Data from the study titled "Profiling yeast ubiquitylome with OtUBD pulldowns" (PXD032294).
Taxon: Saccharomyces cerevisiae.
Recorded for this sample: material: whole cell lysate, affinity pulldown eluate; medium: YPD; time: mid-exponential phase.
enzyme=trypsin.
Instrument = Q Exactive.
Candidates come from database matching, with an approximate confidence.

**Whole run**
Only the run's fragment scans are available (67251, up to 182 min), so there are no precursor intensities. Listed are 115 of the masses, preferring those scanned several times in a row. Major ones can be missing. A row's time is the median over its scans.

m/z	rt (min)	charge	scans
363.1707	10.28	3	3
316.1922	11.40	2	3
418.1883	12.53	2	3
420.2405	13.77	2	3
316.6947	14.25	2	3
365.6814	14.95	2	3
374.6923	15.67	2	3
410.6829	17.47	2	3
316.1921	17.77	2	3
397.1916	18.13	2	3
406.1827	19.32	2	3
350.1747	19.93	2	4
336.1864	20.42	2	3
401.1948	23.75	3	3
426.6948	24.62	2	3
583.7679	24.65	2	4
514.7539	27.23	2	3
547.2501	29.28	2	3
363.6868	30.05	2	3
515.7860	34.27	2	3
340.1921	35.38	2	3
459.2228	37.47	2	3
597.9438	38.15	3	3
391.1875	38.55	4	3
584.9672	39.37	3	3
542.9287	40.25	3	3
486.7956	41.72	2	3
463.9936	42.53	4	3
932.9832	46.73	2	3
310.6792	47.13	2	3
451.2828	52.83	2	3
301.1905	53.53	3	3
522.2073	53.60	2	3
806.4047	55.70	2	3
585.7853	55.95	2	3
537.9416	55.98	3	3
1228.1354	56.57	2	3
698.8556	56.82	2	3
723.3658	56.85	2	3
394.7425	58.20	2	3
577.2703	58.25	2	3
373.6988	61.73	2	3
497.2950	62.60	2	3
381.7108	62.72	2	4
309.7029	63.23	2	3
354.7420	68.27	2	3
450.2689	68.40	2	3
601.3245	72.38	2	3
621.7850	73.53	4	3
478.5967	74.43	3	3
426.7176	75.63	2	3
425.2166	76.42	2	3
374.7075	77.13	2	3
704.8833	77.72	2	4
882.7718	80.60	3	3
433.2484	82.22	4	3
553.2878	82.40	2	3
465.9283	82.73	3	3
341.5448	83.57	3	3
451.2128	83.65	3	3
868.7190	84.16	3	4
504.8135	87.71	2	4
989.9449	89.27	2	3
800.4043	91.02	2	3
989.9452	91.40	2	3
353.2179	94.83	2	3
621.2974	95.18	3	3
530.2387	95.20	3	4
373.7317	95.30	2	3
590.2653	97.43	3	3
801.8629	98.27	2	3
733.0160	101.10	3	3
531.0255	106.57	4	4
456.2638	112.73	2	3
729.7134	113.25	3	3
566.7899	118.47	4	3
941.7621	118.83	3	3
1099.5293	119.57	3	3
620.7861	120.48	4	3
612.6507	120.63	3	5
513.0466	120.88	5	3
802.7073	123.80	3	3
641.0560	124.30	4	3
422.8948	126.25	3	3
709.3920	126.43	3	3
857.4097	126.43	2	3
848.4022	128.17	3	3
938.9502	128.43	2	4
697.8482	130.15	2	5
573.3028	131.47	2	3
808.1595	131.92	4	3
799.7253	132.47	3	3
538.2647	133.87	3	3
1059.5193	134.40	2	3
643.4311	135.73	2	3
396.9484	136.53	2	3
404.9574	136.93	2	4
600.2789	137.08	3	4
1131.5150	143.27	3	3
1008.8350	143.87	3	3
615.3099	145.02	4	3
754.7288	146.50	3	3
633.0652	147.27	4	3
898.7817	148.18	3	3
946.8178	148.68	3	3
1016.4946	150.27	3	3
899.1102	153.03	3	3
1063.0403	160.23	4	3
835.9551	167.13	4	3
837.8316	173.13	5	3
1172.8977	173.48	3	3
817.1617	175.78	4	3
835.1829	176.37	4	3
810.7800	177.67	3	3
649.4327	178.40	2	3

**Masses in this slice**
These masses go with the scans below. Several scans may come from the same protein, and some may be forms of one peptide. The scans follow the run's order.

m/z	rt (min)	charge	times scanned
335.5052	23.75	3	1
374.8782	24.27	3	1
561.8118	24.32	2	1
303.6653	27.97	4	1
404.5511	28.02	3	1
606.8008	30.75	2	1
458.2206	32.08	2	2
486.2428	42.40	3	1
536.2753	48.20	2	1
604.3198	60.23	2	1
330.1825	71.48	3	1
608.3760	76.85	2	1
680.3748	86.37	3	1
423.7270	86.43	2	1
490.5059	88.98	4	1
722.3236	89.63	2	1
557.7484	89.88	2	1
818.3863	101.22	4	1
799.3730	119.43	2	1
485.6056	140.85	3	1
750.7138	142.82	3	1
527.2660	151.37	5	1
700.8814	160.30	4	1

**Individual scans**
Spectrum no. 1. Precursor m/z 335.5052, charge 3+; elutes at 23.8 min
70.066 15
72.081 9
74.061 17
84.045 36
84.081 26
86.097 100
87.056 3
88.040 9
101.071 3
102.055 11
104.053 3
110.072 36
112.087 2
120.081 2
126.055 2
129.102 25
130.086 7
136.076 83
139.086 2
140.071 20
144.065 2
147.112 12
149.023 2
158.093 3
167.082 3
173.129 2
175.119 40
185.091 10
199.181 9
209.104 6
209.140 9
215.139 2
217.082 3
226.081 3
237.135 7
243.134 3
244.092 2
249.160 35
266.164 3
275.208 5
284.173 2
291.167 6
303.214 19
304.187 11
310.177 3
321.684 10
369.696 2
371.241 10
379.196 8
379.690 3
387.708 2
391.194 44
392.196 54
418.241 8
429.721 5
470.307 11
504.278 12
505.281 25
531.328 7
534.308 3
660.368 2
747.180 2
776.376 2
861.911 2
Assigned peaks: 175.119 -> y_1, 303.214 -> y_2, 418.241 -> y_3, 531.328 -> y_4, 266.164 -> y_4++, 660.368 -> y_5, 387.708 -> y_6++, 158.093 -> y_1-NH3, 321.684 -> y_5-H2O++, 379.196 -> y_6-NH3++, 429.721 -> y_7-NH3++, 102.055 -> a_1, 74.061 -> imm(T), 84.045 -> imm(E-H2O), 84.081 -> imm(K-NH3), 86.097 -> imm(L/I), 87.056 -> imm(N), 88.040 -> imm(D), 112.087 -> imm(R-NH3)
Putative IDs:
- ETNELDKR | confident, 99%
Protein: Serine/threonine-protein kinase PSK2 (PSK2, Q08217)

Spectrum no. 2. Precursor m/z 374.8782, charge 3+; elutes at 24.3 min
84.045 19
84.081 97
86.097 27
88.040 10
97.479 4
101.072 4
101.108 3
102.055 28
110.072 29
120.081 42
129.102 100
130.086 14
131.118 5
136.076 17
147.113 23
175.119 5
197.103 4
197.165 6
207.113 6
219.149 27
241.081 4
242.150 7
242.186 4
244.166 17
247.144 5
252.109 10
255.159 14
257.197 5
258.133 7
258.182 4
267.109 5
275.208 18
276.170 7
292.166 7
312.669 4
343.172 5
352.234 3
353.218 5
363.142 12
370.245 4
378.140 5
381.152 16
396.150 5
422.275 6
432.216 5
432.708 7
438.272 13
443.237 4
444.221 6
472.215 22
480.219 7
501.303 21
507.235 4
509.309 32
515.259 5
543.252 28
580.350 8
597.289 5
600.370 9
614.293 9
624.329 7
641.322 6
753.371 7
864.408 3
Assigned peaks: 147.113 -> y_1, 275.208 -> y_2, 438.272 -> y_3, 509.309 -> y_4, 255.159 -> y_4++, 624.329 -> y_5, 312.669 -> y_5++, 753.371 -> y_6, 242.186 -> b_2, 370.245 -> b_3, 129.102 -> y_1-H2O, 130.086 -> y_1-NH3, 257.197 -> y_2-H2O, 258.182 -> y_2-NH3, 864.408 -> y_7-NH3, 432.216 -> y_7-H2O++, 432.708 -> y_7-NH3++, 352.234 -> b_3-H2O, 353.218 -> b_3-NH3, 597.289 -> b_5-NH3, 101.108 -> a_1, 84.045 -> imm(E-H2O), 84.081 -> imm(K-NH3), 86.097 -> imm(L/I), 88.040 -> imm(D), 101.072 -> imm(Q), 102.055 -> imm(E), 136.076 -> imm(Y)
Putative IDs:
- KLQEDAYKK | confident, 99%
Protein: UBX domain-containing protein 2 (UBX2, Q04228)
Probable co-eluting peptide: GREEAASFKK, charge 3, m/z 374.87; its peaks: 343.172 -> b_3, 422.275 -> y_3, 472.215 -> b_4, 543.252 -> b_5, 614.293 -> b_6

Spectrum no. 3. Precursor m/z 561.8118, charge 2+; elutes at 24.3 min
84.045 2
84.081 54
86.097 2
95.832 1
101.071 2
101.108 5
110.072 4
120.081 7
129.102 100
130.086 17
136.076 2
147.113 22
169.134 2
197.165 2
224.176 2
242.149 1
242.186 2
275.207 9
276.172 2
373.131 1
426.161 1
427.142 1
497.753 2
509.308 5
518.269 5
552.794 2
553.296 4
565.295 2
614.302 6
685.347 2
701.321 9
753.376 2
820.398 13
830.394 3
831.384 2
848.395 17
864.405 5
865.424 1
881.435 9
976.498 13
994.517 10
The same neutral mass as scan 2, in a different charge state and at about the same time. The peaks in common include scan 2's b_2, y_1, y_2, y_4 and y_6.
Assigned peaks: 147.113 -> y_1, 275.207 -> y_2, 509.308 -> y_4, 753.376 -> y_6, 881.435 -> y_7, 994.517 -> y_8, 242.186 -> b_2, 685.347 -> b_6, 976.498 -> b_8, 129.102 -> y_1-H2O, 130.086 -> y_1-NH3, 864.405 -> y_7-NH3, 224.176 -> b_2-H2O, 830.394 -> b_7-H2O, 831.384 -> b_7-NH3, 101.108 -> a_1, 553.296 -> prec-NH3++, 373.131 -> internal-QED, 84.045 -> imm(E-H2O), 84.081 -> imm(K-NH3), 86.097 -> imm(L/I), 101.071 -> imm(Q), 136.076 -> imm(Y)
Putative IDs:
- KLQEDAYKK | confident, 99%
Protein: UBX domain-containing protein 2 (UBX2, Q04228)

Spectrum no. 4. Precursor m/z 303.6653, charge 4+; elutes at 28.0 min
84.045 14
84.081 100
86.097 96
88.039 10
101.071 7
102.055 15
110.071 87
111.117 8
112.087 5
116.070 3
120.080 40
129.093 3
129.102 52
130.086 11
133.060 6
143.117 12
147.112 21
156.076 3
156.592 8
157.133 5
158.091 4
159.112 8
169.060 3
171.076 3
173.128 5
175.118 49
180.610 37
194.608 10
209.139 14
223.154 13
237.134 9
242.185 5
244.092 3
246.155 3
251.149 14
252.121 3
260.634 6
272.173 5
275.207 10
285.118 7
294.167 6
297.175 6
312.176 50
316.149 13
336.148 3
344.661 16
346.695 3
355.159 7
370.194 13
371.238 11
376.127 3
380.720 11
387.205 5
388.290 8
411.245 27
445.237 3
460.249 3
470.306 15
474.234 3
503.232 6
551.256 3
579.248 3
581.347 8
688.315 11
Assigned peaks: 175.118 -> y_1, 312.176 -> y_2, 156.592 -> y_2++, 411.245 -> y_3, 581.347 -> y_5, 251.149 -> b_2, 194.608 -> b_3++, 503.232 -> b_4, 252.121 -> b_4++, 316.149 -> b_5++, 688.315 -> b_6, 344.661 -> b_6++, 158.091 -> y_1-NH3, 294.167 -> y_2-H2O, 346.695 -> y_6-NH3++, 370.194 -> b_3-H2O, 336.148 -> b_6-NH3++, 223.154 -> a_2, 209.139 -> internal-VH-CO, 237.134 -> internal-VH, 244.092 -> internal-DQ, 84.045 -> imm(Q-NH3), 86.097 -> imm(L/I), 88.039 -> imm(D), 101.071 -> imm(Q), 110.071 -> imm(H), 112.087 -> imm(R-NH3)
Putative IDs:
- HLHDQGIVHR | confident, 99%
Protein: Serine/threonine-protein kinase PSK2 (PSK2, Q08217) (or a close relative)

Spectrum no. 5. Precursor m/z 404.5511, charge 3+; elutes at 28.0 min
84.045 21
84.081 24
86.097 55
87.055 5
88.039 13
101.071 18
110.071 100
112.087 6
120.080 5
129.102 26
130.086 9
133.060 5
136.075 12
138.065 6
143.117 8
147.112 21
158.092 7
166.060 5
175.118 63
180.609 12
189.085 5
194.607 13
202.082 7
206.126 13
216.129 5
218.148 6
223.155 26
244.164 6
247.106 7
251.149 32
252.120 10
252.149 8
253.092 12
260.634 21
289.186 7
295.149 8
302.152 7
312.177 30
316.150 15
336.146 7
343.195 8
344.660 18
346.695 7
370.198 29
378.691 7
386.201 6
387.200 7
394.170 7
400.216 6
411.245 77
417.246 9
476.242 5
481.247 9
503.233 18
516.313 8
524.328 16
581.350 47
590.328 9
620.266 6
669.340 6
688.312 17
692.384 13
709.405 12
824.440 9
Same neutral mass as scan 4, in a different charge state and at about the same time. Recurring here: scan 4's b_4++, b_5++, b_6, b_6++, y_1, y_2, y_3 and y_5.
Assigned peaks: 175.118 -> y_1, 312.177 -> y_2, 411.245 -> y_3, 206.126 -> y_3++, 524.328 -> y_4, 581.350 -> y_5, 709.405 -> y_6, 824.440 -> y_7, 481.247 -> y_8++, 251.149 -> b_2, 194.607 -> b_3++, 503.233 -> b_4, 252.120 -> b_4++, 316.150 -> b_5++, 688.312 -> b_6, 344.660 -> b_6++, 158.092 -> y_1-NH3, 295.149 -> y_2-NH3, 692.384 -> y_6-NH3, 346.695 -> y_6-NH3++, 370.198 -> b_3-H2O, 336.146 -> b_6-NH3++, 223.155 -> a_2, 253.092 -> internal-HD, 84.045 -> imm(Q-NH3), 86.097 -> imm(L/I), 88.039 -> imm(D), 101.071 -> imm(Q), 110.071 -> imm(H), 112.087 -> imm(R-NH3)
Putative IDs:
- HLHDQGIVHR | confident, 99%
Protein: Serine/threonine-protein kinase PSK2 (PSK2, Q08217) (or a close relative)

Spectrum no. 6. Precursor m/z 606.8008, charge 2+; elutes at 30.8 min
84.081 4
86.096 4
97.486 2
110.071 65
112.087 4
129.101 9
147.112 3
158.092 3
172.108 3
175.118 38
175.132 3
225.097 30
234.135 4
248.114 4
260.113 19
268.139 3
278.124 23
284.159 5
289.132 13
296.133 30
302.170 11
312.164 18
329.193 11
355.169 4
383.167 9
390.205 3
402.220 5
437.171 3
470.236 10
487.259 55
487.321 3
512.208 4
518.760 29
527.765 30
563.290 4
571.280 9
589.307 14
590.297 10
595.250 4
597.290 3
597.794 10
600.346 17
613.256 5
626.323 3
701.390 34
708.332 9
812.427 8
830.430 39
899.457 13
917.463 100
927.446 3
Assigned peaks: 175.118 -> y_1, 390.205 -> y_3, 487.259 -> y_4, 600.346 -> y_5, 701.390 -> y_6, 830.430 -> y_7, 917.463 -> y_8, 527.765 -> y_9++, 571.280 -> y_10++, 296.133 -> b_3, 383.167 -> b_4, 512.208 -> b_5, 613.256 -> b_6, 158.092 -> y_1-NH3, 470.236 -> y_4-NH3, 812.427 -> y_7-H2O, 899.457 -> y_8-H2O, 518.760 -> y_9-H2O++, 278.124 -> b_3-H2O, 595.250 -> b_6-H2O, 708.332 -> b_7-H2O, 268.139 -> a_3, 355.169 -> a_4, 597.794 -> prec-H2O++, 225.097 -> internal-SH, 86.096 -> imm(L/I), 110.071 -> imm(H), 112.087 -> imm(R-NH3)
Putative IDs:
- ASHSETLPSQR | confident, 99%
Protein: UBX domain-containing protein 2 (UBX2, Q04228)

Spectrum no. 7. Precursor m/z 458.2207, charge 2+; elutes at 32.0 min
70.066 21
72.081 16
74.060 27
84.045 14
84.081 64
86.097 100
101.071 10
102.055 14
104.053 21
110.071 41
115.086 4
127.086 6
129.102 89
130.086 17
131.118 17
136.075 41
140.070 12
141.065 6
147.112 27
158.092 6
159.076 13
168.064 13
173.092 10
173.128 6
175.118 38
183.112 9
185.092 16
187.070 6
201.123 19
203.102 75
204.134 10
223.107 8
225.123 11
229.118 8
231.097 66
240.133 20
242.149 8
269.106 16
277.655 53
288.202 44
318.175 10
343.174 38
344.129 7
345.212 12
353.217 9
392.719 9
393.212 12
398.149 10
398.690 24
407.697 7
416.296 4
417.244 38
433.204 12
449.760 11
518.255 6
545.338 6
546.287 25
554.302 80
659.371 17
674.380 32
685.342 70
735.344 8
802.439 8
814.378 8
Assigned peaks: 175.118 -> y_1, 288.202 -> y_2, 417.244 -> y_3, 554.302 -> y_4, 277.655 -> y_4++, 685.342 -> y_5, 343.174 -> y_5++, 814.378 -> y_6, 407.697 -> y_6++, 231.097 -> b_2, 158.092 -> y_1-NH3, 398.690 -> y_6-H2O++, 344.129 -> b_3-H2O, 74.060 -> a_1, 203.102 -> a_2, 269.106 -> internal-MH, 398.149 -> internal-EMH, 84.045 -> imm(E-H2O), 86.097 -> imm(L/I), 102.055 -> imm(E), 104.053 -> imm(M), 110.071 -> imm(H)
Putative IDs:
- TEMHELR | confident, 99%
Protein: UBX domain-containing protein 2 (UBX2, Q04228)

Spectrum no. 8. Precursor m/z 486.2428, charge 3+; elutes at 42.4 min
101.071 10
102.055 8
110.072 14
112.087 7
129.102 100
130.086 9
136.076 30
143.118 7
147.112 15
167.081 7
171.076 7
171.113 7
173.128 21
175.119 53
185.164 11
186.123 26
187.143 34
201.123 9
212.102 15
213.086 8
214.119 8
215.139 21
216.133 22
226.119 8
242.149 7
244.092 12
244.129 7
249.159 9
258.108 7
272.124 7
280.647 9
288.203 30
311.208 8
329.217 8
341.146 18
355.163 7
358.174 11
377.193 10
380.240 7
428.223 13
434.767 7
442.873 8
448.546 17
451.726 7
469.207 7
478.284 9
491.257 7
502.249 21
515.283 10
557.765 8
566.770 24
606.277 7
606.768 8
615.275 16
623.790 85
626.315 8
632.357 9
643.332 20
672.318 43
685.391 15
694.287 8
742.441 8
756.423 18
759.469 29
Assigned peaks: 175.119 -> y_1, 280.647 -> y_4++, 451.726 -> y_7++, 502.249 -> y_8++, 566.770 -> y_9++, 623.790 -> y_10++, 672.318 -> y_11++, 448.546 -> y_11+++, 557.765 -> y_9-H2O++, 615.275 -> y_10-NH3++, 341.146 -> internal-PNE, 102.055 -> imm(E), 112.087 -> imm(R-NH3)
Putative IDs:
- LPNETINDRNDR | confident, 99%
Protein: Exosome complex exonuclease DIS3 (DIS3, Q08162)

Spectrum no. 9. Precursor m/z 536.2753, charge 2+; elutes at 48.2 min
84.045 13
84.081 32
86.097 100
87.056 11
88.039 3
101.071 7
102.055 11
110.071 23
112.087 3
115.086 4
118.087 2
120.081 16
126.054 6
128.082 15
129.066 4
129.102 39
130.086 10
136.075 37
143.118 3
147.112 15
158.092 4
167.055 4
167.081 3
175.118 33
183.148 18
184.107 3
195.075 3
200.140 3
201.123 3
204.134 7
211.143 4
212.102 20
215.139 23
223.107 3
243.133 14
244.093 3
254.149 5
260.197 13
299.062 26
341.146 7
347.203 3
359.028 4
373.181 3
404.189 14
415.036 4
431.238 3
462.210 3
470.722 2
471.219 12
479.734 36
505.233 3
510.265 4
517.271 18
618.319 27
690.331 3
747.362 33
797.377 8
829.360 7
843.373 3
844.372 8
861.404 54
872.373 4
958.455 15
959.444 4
Assigned peaks: 175.118 -> y_1, 404.189 -> y_3, 517.271 -> y_4, 618.319 -> y_5, 747.362 -> y_6, 861.404 -> y_7, 958.455 -> y_8, 479.734 -> y_8++, 211.143 -> b_2, 158.092 -> y_1-NH3, 844.372 -> y_7-NH3, 470.722 -> y_8-H2O++, 471.219 -> y_8-NH3++, 183.148 -> a_2, 184.107 -> internal-PN-CO, 212.102 -> internal-PN, 215.139 -> internal-TI, 244.093 -> internal-NE, 341.146 -> internal-PNE, 84.045 -> imm(E-H2O), 86.097 -> imm(L/I), 87.056 -> imm(N), 88.039 -> imm(D), 102.055 -> imm(E), 112.087 -> imm(R-NH3)
Putative IDs:
- LPNETINDR | confident, 99%
Protein: Exosome complex exonuclease DIS3 (DIS3, Q08162)

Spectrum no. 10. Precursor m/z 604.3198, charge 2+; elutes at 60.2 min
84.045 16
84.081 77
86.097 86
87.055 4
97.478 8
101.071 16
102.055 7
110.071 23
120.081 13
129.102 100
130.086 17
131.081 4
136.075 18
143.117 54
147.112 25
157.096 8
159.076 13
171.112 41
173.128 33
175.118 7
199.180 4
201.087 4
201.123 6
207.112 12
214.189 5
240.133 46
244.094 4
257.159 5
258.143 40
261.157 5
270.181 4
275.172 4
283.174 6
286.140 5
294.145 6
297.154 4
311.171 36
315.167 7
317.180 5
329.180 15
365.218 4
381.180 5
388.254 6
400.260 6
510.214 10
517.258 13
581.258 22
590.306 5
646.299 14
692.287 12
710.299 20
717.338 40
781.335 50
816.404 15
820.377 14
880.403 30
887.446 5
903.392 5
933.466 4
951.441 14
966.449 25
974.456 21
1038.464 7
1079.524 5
Assigned peaks: 147.112 -> y_1, 275.172 -> y_2, 388.254 -> y_3, 590.306 -> y_5, 966.449 -> y_8, 1079.524 -> y_9, 820.377 -> b_7, 933.466 -> b_8, 129.102 -> y_1-H2O, 130.086 -> y_1-NH3, 257.159 -> y_2-H2O, 258.143 -> y_2-NH3, 214.189 -> a_2, 84.045 -> imm(Q-NH3), 84.081 -> imm(K-NH3), 86.097 -> imm(L/I), 87.055 -> imm(N), 101.071 -> imm(Q), 120.081 -> imm(F)
Putative IDs:
- KINFDSDIQK | confident, 99%
Protein: Serine/threonine-protein kinase PSK2 (PSK2, Q08217)

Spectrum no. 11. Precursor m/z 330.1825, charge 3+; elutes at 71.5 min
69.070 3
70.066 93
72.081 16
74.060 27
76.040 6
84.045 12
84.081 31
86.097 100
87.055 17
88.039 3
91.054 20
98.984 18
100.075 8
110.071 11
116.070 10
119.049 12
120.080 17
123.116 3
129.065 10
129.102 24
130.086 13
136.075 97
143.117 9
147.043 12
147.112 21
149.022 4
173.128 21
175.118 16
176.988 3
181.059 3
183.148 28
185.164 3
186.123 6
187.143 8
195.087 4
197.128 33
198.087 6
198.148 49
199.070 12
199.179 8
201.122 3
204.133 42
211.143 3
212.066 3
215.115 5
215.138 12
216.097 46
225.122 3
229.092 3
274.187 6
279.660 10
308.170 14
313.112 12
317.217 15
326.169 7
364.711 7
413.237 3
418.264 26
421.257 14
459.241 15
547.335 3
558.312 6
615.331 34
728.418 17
Assigned peaks: 175.118 -> y_1, 274.187 -> y_2, 421.257 -> y_3, 558.312 -> y_4, 279.660 -> y_4++, 615.331 -> y_5, 308.170 -> y_5++, 728.418 -> y_6, 364.711 -> y_6++, 413.237 -> y_7++, 183.148 -> internal-PL-CO, 195.087 -> internal-GH, 211.143 -> internal-PL, 70.066 -> imm(P), 72.081 -> imm(V), 86.097 -> imm(L/I), 110.071 -> imm(H), 120.080 -> imm(F), 136.075 -> imm(Y)
Putative IDs:
- YPLGHFVR | confident, 99%
Protein: Exosome complex exonuclease DIS3 (DIS3, Q08162)

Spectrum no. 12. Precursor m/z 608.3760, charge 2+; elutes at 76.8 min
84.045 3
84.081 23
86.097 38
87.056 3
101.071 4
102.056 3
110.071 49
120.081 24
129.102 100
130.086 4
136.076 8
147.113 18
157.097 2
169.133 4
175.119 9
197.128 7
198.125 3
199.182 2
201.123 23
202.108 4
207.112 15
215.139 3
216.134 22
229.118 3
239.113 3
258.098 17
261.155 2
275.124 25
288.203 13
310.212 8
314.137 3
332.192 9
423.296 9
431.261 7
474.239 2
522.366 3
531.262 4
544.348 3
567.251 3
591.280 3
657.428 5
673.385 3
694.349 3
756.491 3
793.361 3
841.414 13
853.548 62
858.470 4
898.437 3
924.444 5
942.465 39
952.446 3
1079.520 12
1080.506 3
Assigned peaks: 147.113 -> y_1, 332.192 -> y_3, 431.261 -> y_4, 544.348 -> y_5, 657.428 -> y_6, 756.491 -> y_7, 853.548 -> y_8, 129.102 -> y_1-H2O, 130.086 -> y_1-NH3, 207.112 -> a_2, 310.212 -> internal-PVL, 423.296 -> internal-PVLI, 522.366 -> internal-PVLIV, 84.045 -> imm(Q-NH3), 84.081 -> imm(K-NH3), 86.097 -> imm(L/I), 101.071 -> imm(Q), 120.081 -> imm(F)
Putative IDs:
- FSKPVLIVGQK | confident, 99%
Protein: Exosome complex exonuclease DIS3 (DIS3, Q08162)

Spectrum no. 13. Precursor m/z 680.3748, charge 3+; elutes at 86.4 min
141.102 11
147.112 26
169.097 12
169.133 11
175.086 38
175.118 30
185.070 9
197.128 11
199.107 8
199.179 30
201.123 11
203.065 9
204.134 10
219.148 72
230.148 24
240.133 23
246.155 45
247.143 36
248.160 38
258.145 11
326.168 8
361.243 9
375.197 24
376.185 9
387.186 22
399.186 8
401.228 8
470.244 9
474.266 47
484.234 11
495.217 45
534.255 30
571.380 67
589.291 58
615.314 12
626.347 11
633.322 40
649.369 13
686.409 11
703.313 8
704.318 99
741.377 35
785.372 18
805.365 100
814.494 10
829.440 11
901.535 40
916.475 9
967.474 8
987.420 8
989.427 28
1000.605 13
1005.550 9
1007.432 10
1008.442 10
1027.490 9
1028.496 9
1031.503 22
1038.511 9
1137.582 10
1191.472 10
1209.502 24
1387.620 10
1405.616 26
Assigned peaks: 147.112 -> y_1, 248.160 -> y_2, 361.243 -> y_3, 571.380 -> y_5, 686.409 -> y_6, 814.494 -> y_7, 901.535 -> y_8, 1000.605 -> y_9, 649.369 -> y_12++, 169.097 -> b_2, 626.347 -> b_6, 741.377 -> b_7, 967.474 -> b_9, 484.234 -> b_9++, 1038.511 -> b_10, 1137.582 -> b_11, 230.148 -> y_2-H2O, 141.102 -> a_2, 240.133 -> internal-AVS-H2O, 258.145 -> internal-AVS, 326.168 -> internal-DPL, 387.186 -> internal-EAVS
Putative IDs:
- APTKLDDPEAVSKDPLLTK via the M+1 peak | confident, 99%
Protein: Exosome complex exonuclease DIS3 (DIS3, Q08162)

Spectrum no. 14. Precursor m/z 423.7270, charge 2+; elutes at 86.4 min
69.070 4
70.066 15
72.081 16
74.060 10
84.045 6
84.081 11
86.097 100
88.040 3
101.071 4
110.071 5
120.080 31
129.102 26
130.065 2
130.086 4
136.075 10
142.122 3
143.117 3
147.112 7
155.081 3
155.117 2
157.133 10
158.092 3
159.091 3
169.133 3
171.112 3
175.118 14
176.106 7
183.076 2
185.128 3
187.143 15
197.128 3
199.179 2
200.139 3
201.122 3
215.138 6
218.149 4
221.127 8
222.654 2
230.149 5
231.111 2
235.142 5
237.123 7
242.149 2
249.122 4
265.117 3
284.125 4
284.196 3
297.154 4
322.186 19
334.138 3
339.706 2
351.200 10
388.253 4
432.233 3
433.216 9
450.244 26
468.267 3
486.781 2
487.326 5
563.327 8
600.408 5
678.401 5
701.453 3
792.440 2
Assigned peaks: 175.118 -> y_1, 322.186 -> y_2, 450.244 -> y_3, 563.327 -> y_4, 183.076 -> b_2, 284.125 -> b_3, 158.092 -> y_1-NH3, 432.233 -> y_3-H2O, 433.216 -> y_3-NH3, 84.045 -> a_1, 155.081 -> a_2, 187.143 -> internal-TL-CO, 197.128 -> internal-TL-H2O, 215.138 -> internal-TL, 242.149 -> internal-LQ, 74.060 -> imm(T), 86.097 -> imm(L/I), 101.071 -> imm(Q), 120.080 -> imm(F)
Putative IDs:
- [-17.0265]-QATLQFR | confident, 99%
Protein: UBX domain-containing protein 2 (UBX2, Q04228)

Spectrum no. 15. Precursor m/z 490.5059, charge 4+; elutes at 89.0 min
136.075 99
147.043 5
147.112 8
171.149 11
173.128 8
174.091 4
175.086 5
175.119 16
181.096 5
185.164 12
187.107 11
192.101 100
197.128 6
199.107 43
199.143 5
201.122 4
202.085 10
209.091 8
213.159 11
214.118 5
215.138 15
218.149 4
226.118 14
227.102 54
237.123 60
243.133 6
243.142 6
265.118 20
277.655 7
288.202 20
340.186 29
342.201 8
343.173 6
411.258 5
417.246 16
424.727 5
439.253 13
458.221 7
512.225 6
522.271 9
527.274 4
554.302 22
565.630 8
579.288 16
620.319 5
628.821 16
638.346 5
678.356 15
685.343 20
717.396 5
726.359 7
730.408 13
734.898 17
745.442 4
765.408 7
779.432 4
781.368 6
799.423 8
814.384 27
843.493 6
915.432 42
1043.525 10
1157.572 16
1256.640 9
Against scan 7, this peptide measures about 1043.57 Da heavier. The peaks in common include that scan's y_1, y_2, y_3, y_4, y_4++, y_5, y_5++ and y_6.
Assigned peaks: 175.119 -> y_1, 288.202 -> y_2, 417.246 -> y_3, 554.302 -> y_4, 277.655 -> y_4++, 685.343 -> y_5, 343.173 -> y_5++, 814.384 -> y_6, 915.432 -> y_7, 458.221 -> y_7++, 1043.525 -> y_8, 522.271 -> y_8++, 1157.572 -> y_9, 579.288 -> y_9++, 1256.640 -> y_10, 628.821 -> y_10++, 678.356 -> y_11++, 734.898 -> y_12++, 799.423 -> y_13++, 565.630 -> y_14+++, 265.118 -> b_2, 237.123 -> a_2, 171.149 -> internal-VV-CO, 181.096 -> internal-TP-H2O, 185.164 -> internal-LV-CO, 199.107 -> internal-TP, 199.143 -> internal-VV, 209.091 -> internal-PE-H2O, 213.159 -> internal-LV, 214.118 -> internal-VN, 215.138 -> internal-EL-CO, 227.102 -> internal-PE, 243.133 -> internal-EL, 243.142 -> internal-NK, 340.186 -> internal-PEL, 342.201 -> internal-ELV, 439.253 -> internal-PELV, 136.075 -> imm(Y)
Putative IDs:
- YTPELVVNKTEMHELR | confident, 99%
Protein: UBX domain-containing protein 2 (UBX2, Q04228)

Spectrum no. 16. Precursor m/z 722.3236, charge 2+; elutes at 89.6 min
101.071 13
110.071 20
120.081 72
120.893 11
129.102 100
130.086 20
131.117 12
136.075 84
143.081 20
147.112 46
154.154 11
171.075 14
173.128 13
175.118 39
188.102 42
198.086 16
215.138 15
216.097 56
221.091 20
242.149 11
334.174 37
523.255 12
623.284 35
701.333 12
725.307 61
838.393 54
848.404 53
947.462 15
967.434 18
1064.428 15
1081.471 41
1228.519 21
Assigned peaks: 147.112 -> y_1, 725.307 -> y_6, 838.393 -> y_7, 967.434 -> y_8, 1081.471 -> y_9, 216.097 -> b_2, 129.102 -> y_1-H2O, 130.086 -> y_1-NH3, 198.086 -> b_2-H2O, 188.102 -> a_2, 120.081 -> imm(F)
Putative IDs:
- NTFNEISDDNFK | confident, 99%
Protein: RNA exonuclease 1 (RNH70, P53331)

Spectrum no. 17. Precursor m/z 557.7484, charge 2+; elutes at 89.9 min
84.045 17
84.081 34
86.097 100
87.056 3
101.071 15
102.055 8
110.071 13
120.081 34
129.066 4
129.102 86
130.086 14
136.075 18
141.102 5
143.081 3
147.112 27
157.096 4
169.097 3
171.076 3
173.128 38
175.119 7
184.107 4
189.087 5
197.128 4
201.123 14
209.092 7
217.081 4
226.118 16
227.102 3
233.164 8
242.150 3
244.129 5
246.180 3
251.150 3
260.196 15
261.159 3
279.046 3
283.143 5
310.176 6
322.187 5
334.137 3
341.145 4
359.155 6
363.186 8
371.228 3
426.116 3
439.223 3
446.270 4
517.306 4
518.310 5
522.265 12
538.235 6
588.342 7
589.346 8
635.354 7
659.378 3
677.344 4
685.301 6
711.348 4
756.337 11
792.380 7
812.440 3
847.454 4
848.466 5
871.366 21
Assigned peaks: 147.112 -> y_1, 260.196 -> y_2, 538.235 -> y_4, 685.301 -> y_5, 756.337 -> y_6, 871.366 -> y_7, 244.129 -> b_2, 359.155 -> b_3, 129.102 -> y_1-H2O, 130.086 -> y_1-NH3, 371.228 -> y_3-H2O, 226.118 -> b_2-H2O, 227.102 -> b_2-NH3, 341.145 -> b_3-H2O, 334.137 -> internal-DAF, 426.116 -> internal-FC[+45.9877]E, 84.045 -> imm(E-H2O), 84.081 -> imm(K-NH3), 86.097 -> imm(L/I), 102.055 -> imm(E), 120.081 -> imm(F)
Putative IDs:
- DKDAFC[+45.9877]ELK | confident, 99%
Protein: UBX domain-containing protein 2 (UBX2, Q04228)

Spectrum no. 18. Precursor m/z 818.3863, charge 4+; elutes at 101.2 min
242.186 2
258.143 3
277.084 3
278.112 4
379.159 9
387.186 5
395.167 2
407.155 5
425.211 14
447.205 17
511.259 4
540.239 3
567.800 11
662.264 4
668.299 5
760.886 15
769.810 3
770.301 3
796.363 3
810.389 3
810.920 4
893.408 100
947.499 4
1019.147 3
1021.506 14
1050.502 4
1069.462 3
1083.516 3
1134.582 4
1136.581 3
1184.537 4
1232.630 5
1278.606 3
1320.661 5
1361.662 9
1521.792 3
Assigned peaks: 425.211 -> y_3, 540.239 -> y_4, 668.299 -> y_5, 796.363 -> y_6, 893.408 -> y_7, 447.205 -> y_7++, 1021.506 -> y_8, 511.259 -> y_8++, 1134.582 -> y_9, 567.800 -> y_9++, 1320.661 -> y_11, 760.886 -> y_13++, 1050.502 -> y_18++, 1019.147 -> y_25+++, 379.159 -> b_3, 769.810 -> b_12++, 242.186 -> internal-IK, 258.143 -> internal-EK, 278.112 -> internal-YN, 387.186 -> internal-EEK, 407.155 -> internal-YNE
Putative IDs:
- SQYNEYEEKHDDIVSLADIKPQQDYSR | confident, 99%
Protein: Serine/threonine-protein kinase PSK2 (PSK2, Q08217)

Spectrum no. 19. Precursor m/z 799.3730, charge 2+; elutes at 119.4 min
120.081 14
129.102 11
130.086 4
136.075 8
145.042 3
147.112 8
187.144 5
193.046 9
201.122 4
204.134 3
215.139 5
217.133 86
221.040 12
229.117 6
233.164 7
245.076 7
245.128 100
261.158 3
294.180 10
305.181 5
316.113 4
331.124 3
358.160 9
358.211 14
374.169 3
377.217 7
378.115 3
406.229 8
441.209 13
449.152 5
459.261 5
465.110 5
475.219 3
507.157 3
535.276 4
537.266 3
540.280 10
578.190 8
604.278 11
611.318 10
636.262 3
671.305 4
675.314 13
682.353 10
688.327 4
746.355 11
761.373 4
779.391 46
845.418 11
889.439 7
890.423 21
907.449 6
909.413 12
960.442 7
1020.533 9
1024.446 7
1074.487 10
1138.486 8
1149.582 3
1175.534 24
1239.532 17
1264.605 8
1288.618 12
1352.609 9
Assigned peaks: 147.112 -> y_1, 204.134 -> y_2, 305.181 -> y_3, 406.229 -> y_4, 535.276 -> y_5, 779.391 -> y_7, 907.449 -> y_8, 1020.533 -> y_9, 1149.582 -> y_10, 1264.605 -> y_11, 221.040 -> b_2, 449.152 -> b_4, 578.190 -> b_5, 129.102 -> y_1-H2O, 130.086 -> y_1-NH3, 761.373 -> y_7-H2O, 889.439 -> y_8-H2O, 890.423 -> y_8-NH3, 316.113 -> b_3-H2O, 193.046 -> a_2, 358.160 -> internal-IDE, 374.169 -> internal-PFE, 378.115 -> internal-C[+45.9877]ID, 475.219 -> internal-PFET, 507.157 -> internal-C[+45.9877]IDE, 120.081 -> imm(F)
Putative IDs:
- AC[+45.9877]IDEIQPFETTGK | probable, 90%
Protein: UBX domain-containing protein 2 (UBX2, Q04228)

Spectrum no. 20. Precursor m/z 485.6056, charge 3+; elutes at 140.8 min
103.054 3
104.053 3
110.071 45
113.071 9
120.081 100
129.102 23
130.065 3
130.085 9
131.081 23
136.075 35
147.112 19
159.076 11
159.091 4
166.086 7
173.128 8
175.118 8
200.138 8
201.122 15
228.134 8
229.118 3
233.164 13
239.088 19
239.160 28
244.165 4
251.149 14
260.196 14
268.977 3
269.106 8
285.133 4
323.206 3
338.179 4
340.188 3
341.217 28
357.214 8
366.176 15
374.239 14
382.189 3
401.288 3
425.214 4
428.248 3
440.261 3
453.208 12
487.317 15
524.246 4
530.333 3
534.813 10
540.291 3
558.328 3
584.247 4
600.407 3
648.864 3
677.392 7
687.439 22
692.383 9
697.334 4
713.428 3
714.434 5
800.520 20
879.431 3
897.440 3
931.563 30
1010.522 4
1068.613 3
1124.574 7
Assigned peaks: 147.112 -> y_1, 260.196 -> y_2, 374.239 -> y_3, 487.317 -> y_4, 244.165 -> y_4++, 600.407 -> y_5, 687.439 -> y_6, 800.520 -> y_7, 931.563 -> y_8, 1068.613 -> y_9, 534.813 -> y_9++, 648.864 -> y_11++, 692.383 -> y_12++, 159.076 -> b_2, 524.246 -> b_5, 129.102 -> y_1-H2O, 130.085 -> y_1-NH3, 357.214 -> y_3-NH3, 131.081 -> a_2, 341.217 -> internal-LLN, 366.176 -> internal-DLH, 382.189 -> internal-LHM, 428.248 -> internal-SLLN, 453.208 -> internal-SDLH, 104.053 -> imm(M), 110.071 -> imm(H)
Putative IDs:
- ASDLHMLSLLNIK | confident, 99%
Protein: Serine/threonine-protein kinase PSK2 (PSK2, Q08217)

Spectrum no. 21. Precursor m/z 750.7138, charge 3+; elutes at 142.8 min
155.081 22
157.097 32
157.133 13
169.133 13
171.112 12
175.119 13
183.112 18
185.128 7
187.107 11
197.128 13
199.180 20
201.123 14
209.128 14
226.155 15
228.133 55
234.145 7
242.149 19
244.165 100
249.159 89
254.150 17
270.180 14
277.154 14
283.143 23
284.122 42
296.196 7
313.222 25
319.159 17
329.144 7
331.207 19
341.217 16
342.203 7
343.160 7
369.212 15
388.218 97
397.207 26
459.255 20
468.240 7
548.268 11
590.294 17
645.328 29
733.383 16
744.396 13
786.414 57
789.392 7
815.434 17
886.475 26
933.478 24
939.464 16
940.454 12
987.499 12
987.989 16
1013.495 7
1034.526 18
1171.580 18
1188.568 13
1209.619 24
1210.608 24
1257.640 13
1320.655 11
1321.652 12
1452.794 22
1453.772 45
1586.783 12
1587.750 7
Assigned peaks: 234.145 -> y_2, 388.218 -> y_4, 459.255 -> y_5, 590.294 -> y_6, 786.414 -> y_8, 933.478 -> y_9, 1034.526 -> y_10, 1171.580 -> y_11, 789.392 -> y_15++, 987.499 -> y_19++, 277.154 -> b_2, 744.396 -> b_7, 249.159 -> a_2, 284.122 -> internal-PGE, 397.207 -> internal-IPGE
Putative IDs:
- YIPGEIASTFHTFPVMAPGSK | confident, 99%
Protein: RNA exonuclease 1 (RNH70, P53331)

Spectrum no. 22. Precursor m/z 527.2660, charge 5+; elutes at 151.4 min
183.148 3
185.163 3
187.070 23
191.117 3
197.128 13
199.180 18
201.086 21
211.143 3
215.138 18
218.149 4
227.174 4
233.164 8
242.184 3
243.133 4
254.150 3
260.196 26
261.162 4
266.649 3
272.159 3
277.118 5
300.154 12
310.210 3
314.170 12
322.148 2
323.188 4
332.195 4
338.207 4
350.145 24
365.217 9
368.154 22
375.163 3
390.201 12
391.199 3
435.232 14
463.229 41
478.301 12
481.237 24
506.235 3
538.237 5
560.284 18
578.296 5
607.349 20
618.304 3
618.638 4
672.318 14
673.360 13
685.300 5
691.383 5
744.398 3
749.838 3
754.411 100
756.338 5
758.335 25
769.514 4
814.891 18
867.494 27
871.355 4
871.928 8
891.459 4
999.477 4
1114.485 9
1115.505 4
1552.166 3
Relative to scan 17, this peptide measures about 1517.81 Da heavier. Shared peaks include that scan's y_2, y_4, y_5, y_6 and y_7.
Assigned peaks: 260.196 -> y_2, 538.237 -> y_4, 685.300 -> y_5, 756.338 -> y_6, 871.355 -> y_7, 999.477 -> y_8, 1114.485 -> y_9, 672.318 -> y_11++, 758.335 -> y_13++, 814.891 -> y_14++, 368.154 -> b_3, 481.237 -> b_4, 578.296 -> b_5, 691.383 -> b_6, 891.459 -> b_8, 242.184 -> y_2-H2O, 749.838 -> y_13-NH3++, 350.145 -> b_3-H2O, 463.229 -> b_4-H2O, 560.284 -> b_5-H2O, 673.360 -> b_6-H2O, 744.398 -> b_7-H2O, 314.170 -> internal-LAE
Putative IDs:
- ETHIPLAEILGDTKDKDAFC[+45.9877]ELK | confident, 99%
Protein: UBX domain-containing protein 2 (UBX2, Q04228)
Probable co-eluting peptide: DAIFELFAK, charge 2, m/z 527.29; its peaks: 187.070 -> b_2, 218.149 -> y_2, 300.154 -> b_3, 365.217 -> y_3, 478.301 -> y_4, 754.411 -> y_6, 867.494 -> y_7

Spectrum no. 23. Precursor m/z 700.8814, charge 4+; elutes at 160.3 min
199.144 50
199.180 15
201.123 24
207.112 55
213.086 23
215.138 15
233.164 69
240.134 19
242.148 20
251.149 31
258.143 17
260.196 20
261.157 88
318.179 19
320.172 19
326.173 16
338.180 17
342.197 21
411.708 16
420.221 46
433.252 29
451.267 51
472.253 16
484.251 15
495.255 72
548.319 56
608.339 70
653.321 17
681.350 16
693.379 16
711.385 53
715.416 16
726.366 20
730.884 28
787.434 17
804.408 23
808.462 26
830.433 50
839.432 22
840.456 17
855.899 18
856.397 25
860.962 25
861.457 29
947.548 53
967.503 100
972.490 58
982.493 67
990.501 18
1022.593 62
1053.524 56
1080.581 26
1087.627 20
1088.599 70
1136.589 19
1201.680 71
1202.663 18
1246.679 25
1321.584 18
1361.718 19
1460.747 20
Assigned peaks: 261.157 -> y_2, 495.255 -> y_4, 608.339 -> y_5, 808.462 -> y_7, 1022.593 -> y_9, 1246.679 -> y_11, 1361.718 -> y_12, 681.350 -> y_12++, 1460.747 -> y_13, 730.884 -> y_13++, 787.434 -> y_14++, 860.962 -> y_15++, 251.149 -> b_2, 338.180 -> b_3, 451.267 -> b_4, 548.319 -> b_5, 711.385 -> b_6, 839.432 -> b_7, 420.221 -> b_7++, 967.503 -> b_9, 484.251 -> b_9++, 1080.581 -> b_10, 320.172 -> b_3-H2O, 433.252 -> b_4-H2O, 693.379 -> b_6-H2O, 411.708 -> b_7-NH3++, 201.123 -> internal-SL, 215.138 -> internal-TL, 242.148 -> internal-AGL, 318.179 -> internal-GLF, 861.457 -> y_15++ isotope
Putative IDs:
- IHSLPYQAGLFIVDSHTLSLLSFNK | confident, 99%
Protein: Serine/threonine-protein kinase PSK2 (PSK2, Q08217)

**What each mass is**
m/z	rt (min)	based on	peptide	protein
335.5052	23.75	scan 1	ETNELDKR	PSK2
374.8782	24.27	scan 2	KLQEDAYKK	UBX2
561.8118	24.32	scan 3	KLQEDAYKK	UBX2
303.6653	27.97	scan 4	HLHDQGIVHR	PSK2 (or a close relative)
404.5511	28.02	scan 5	HLHDQGIVHR	PSK2 (or a close relative)
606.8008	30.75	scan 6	ASHSETLPSQR	UBX2
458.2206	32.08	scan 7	TEMHELR	UBX2
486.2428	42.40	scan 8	LPNETINDRNDR	DIS3
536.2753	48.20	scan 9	LPNETINDR	DIS3
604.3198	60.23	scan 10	KINFDSDIQK	PSK2
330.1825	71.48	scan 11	YPLGHFVR	DIS3
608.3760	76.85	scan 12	FSKPVLIVGQK	DIS3
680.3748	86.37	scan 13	APTKLDDPEAVSKDPLLTK via the M+1 peak	DIS3
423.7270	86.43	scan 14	[-17.0265]-QATLQFR	UBX2
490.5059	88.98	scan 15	YTPELVVNKTEMHELR	UBX2
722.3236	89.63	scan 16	NTFNEISDDNFK	RNH70
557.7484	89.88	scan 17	DKDAFC[+45.9877]ELK	UBX2
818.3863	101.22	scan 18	SQYNEYEEKHDDIVSLADIKPQQDYSR	PSK2
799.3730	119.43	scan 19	AC[+45.9877]IDEIQPFETTGK	UBX2
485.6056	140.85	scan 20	ASDLHMLSLLNIK	PSK2
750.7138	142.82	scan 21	YIPGEIASTFHTFPVMAPGSK	RNH70
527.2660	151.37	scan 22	ETHIPLAEILGDTKDKDAFC[+45.9877]ELK	UBX2
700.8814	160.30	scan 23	IHSLPYQAGLFIVDSHTLSLLSFNK	PSK2

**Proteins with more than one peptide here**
- Scans 1, 4, 5, 10, 18, 20 and 23: 6 peptides of Serine/threonine-protein kinase PSK2 (PSK2, Q08217). These scans cover residues 195-217, 249-275, 520-544, 806-813 and 965-974 of its 1101 residues. 1 of the peptides could also come from a close relative.
- Scans 2, 3, 6, 7, 14, 15, 17, 19 and 22: 8 peptides of UBX domain-containing protein 2 (UBX2, Q04228). These scans cover residues 190-212, 315-325, 351-366, 373-381 and 417-437 of its 584 residues.
- Scans 8, 9, 11, 12 and 13: 5 peptides of Exosome complex exonuclease DIS3 (DIS3, Q08162). These scans cover residues 161-172, 295-305, 462-469 and 512-530 of its 1001 residues.
- Scans 16 and 21: 2 peptides of RNA exonuclease 1 (RNH70, P53331). These scans cover residues 117-149 of its 553 residues.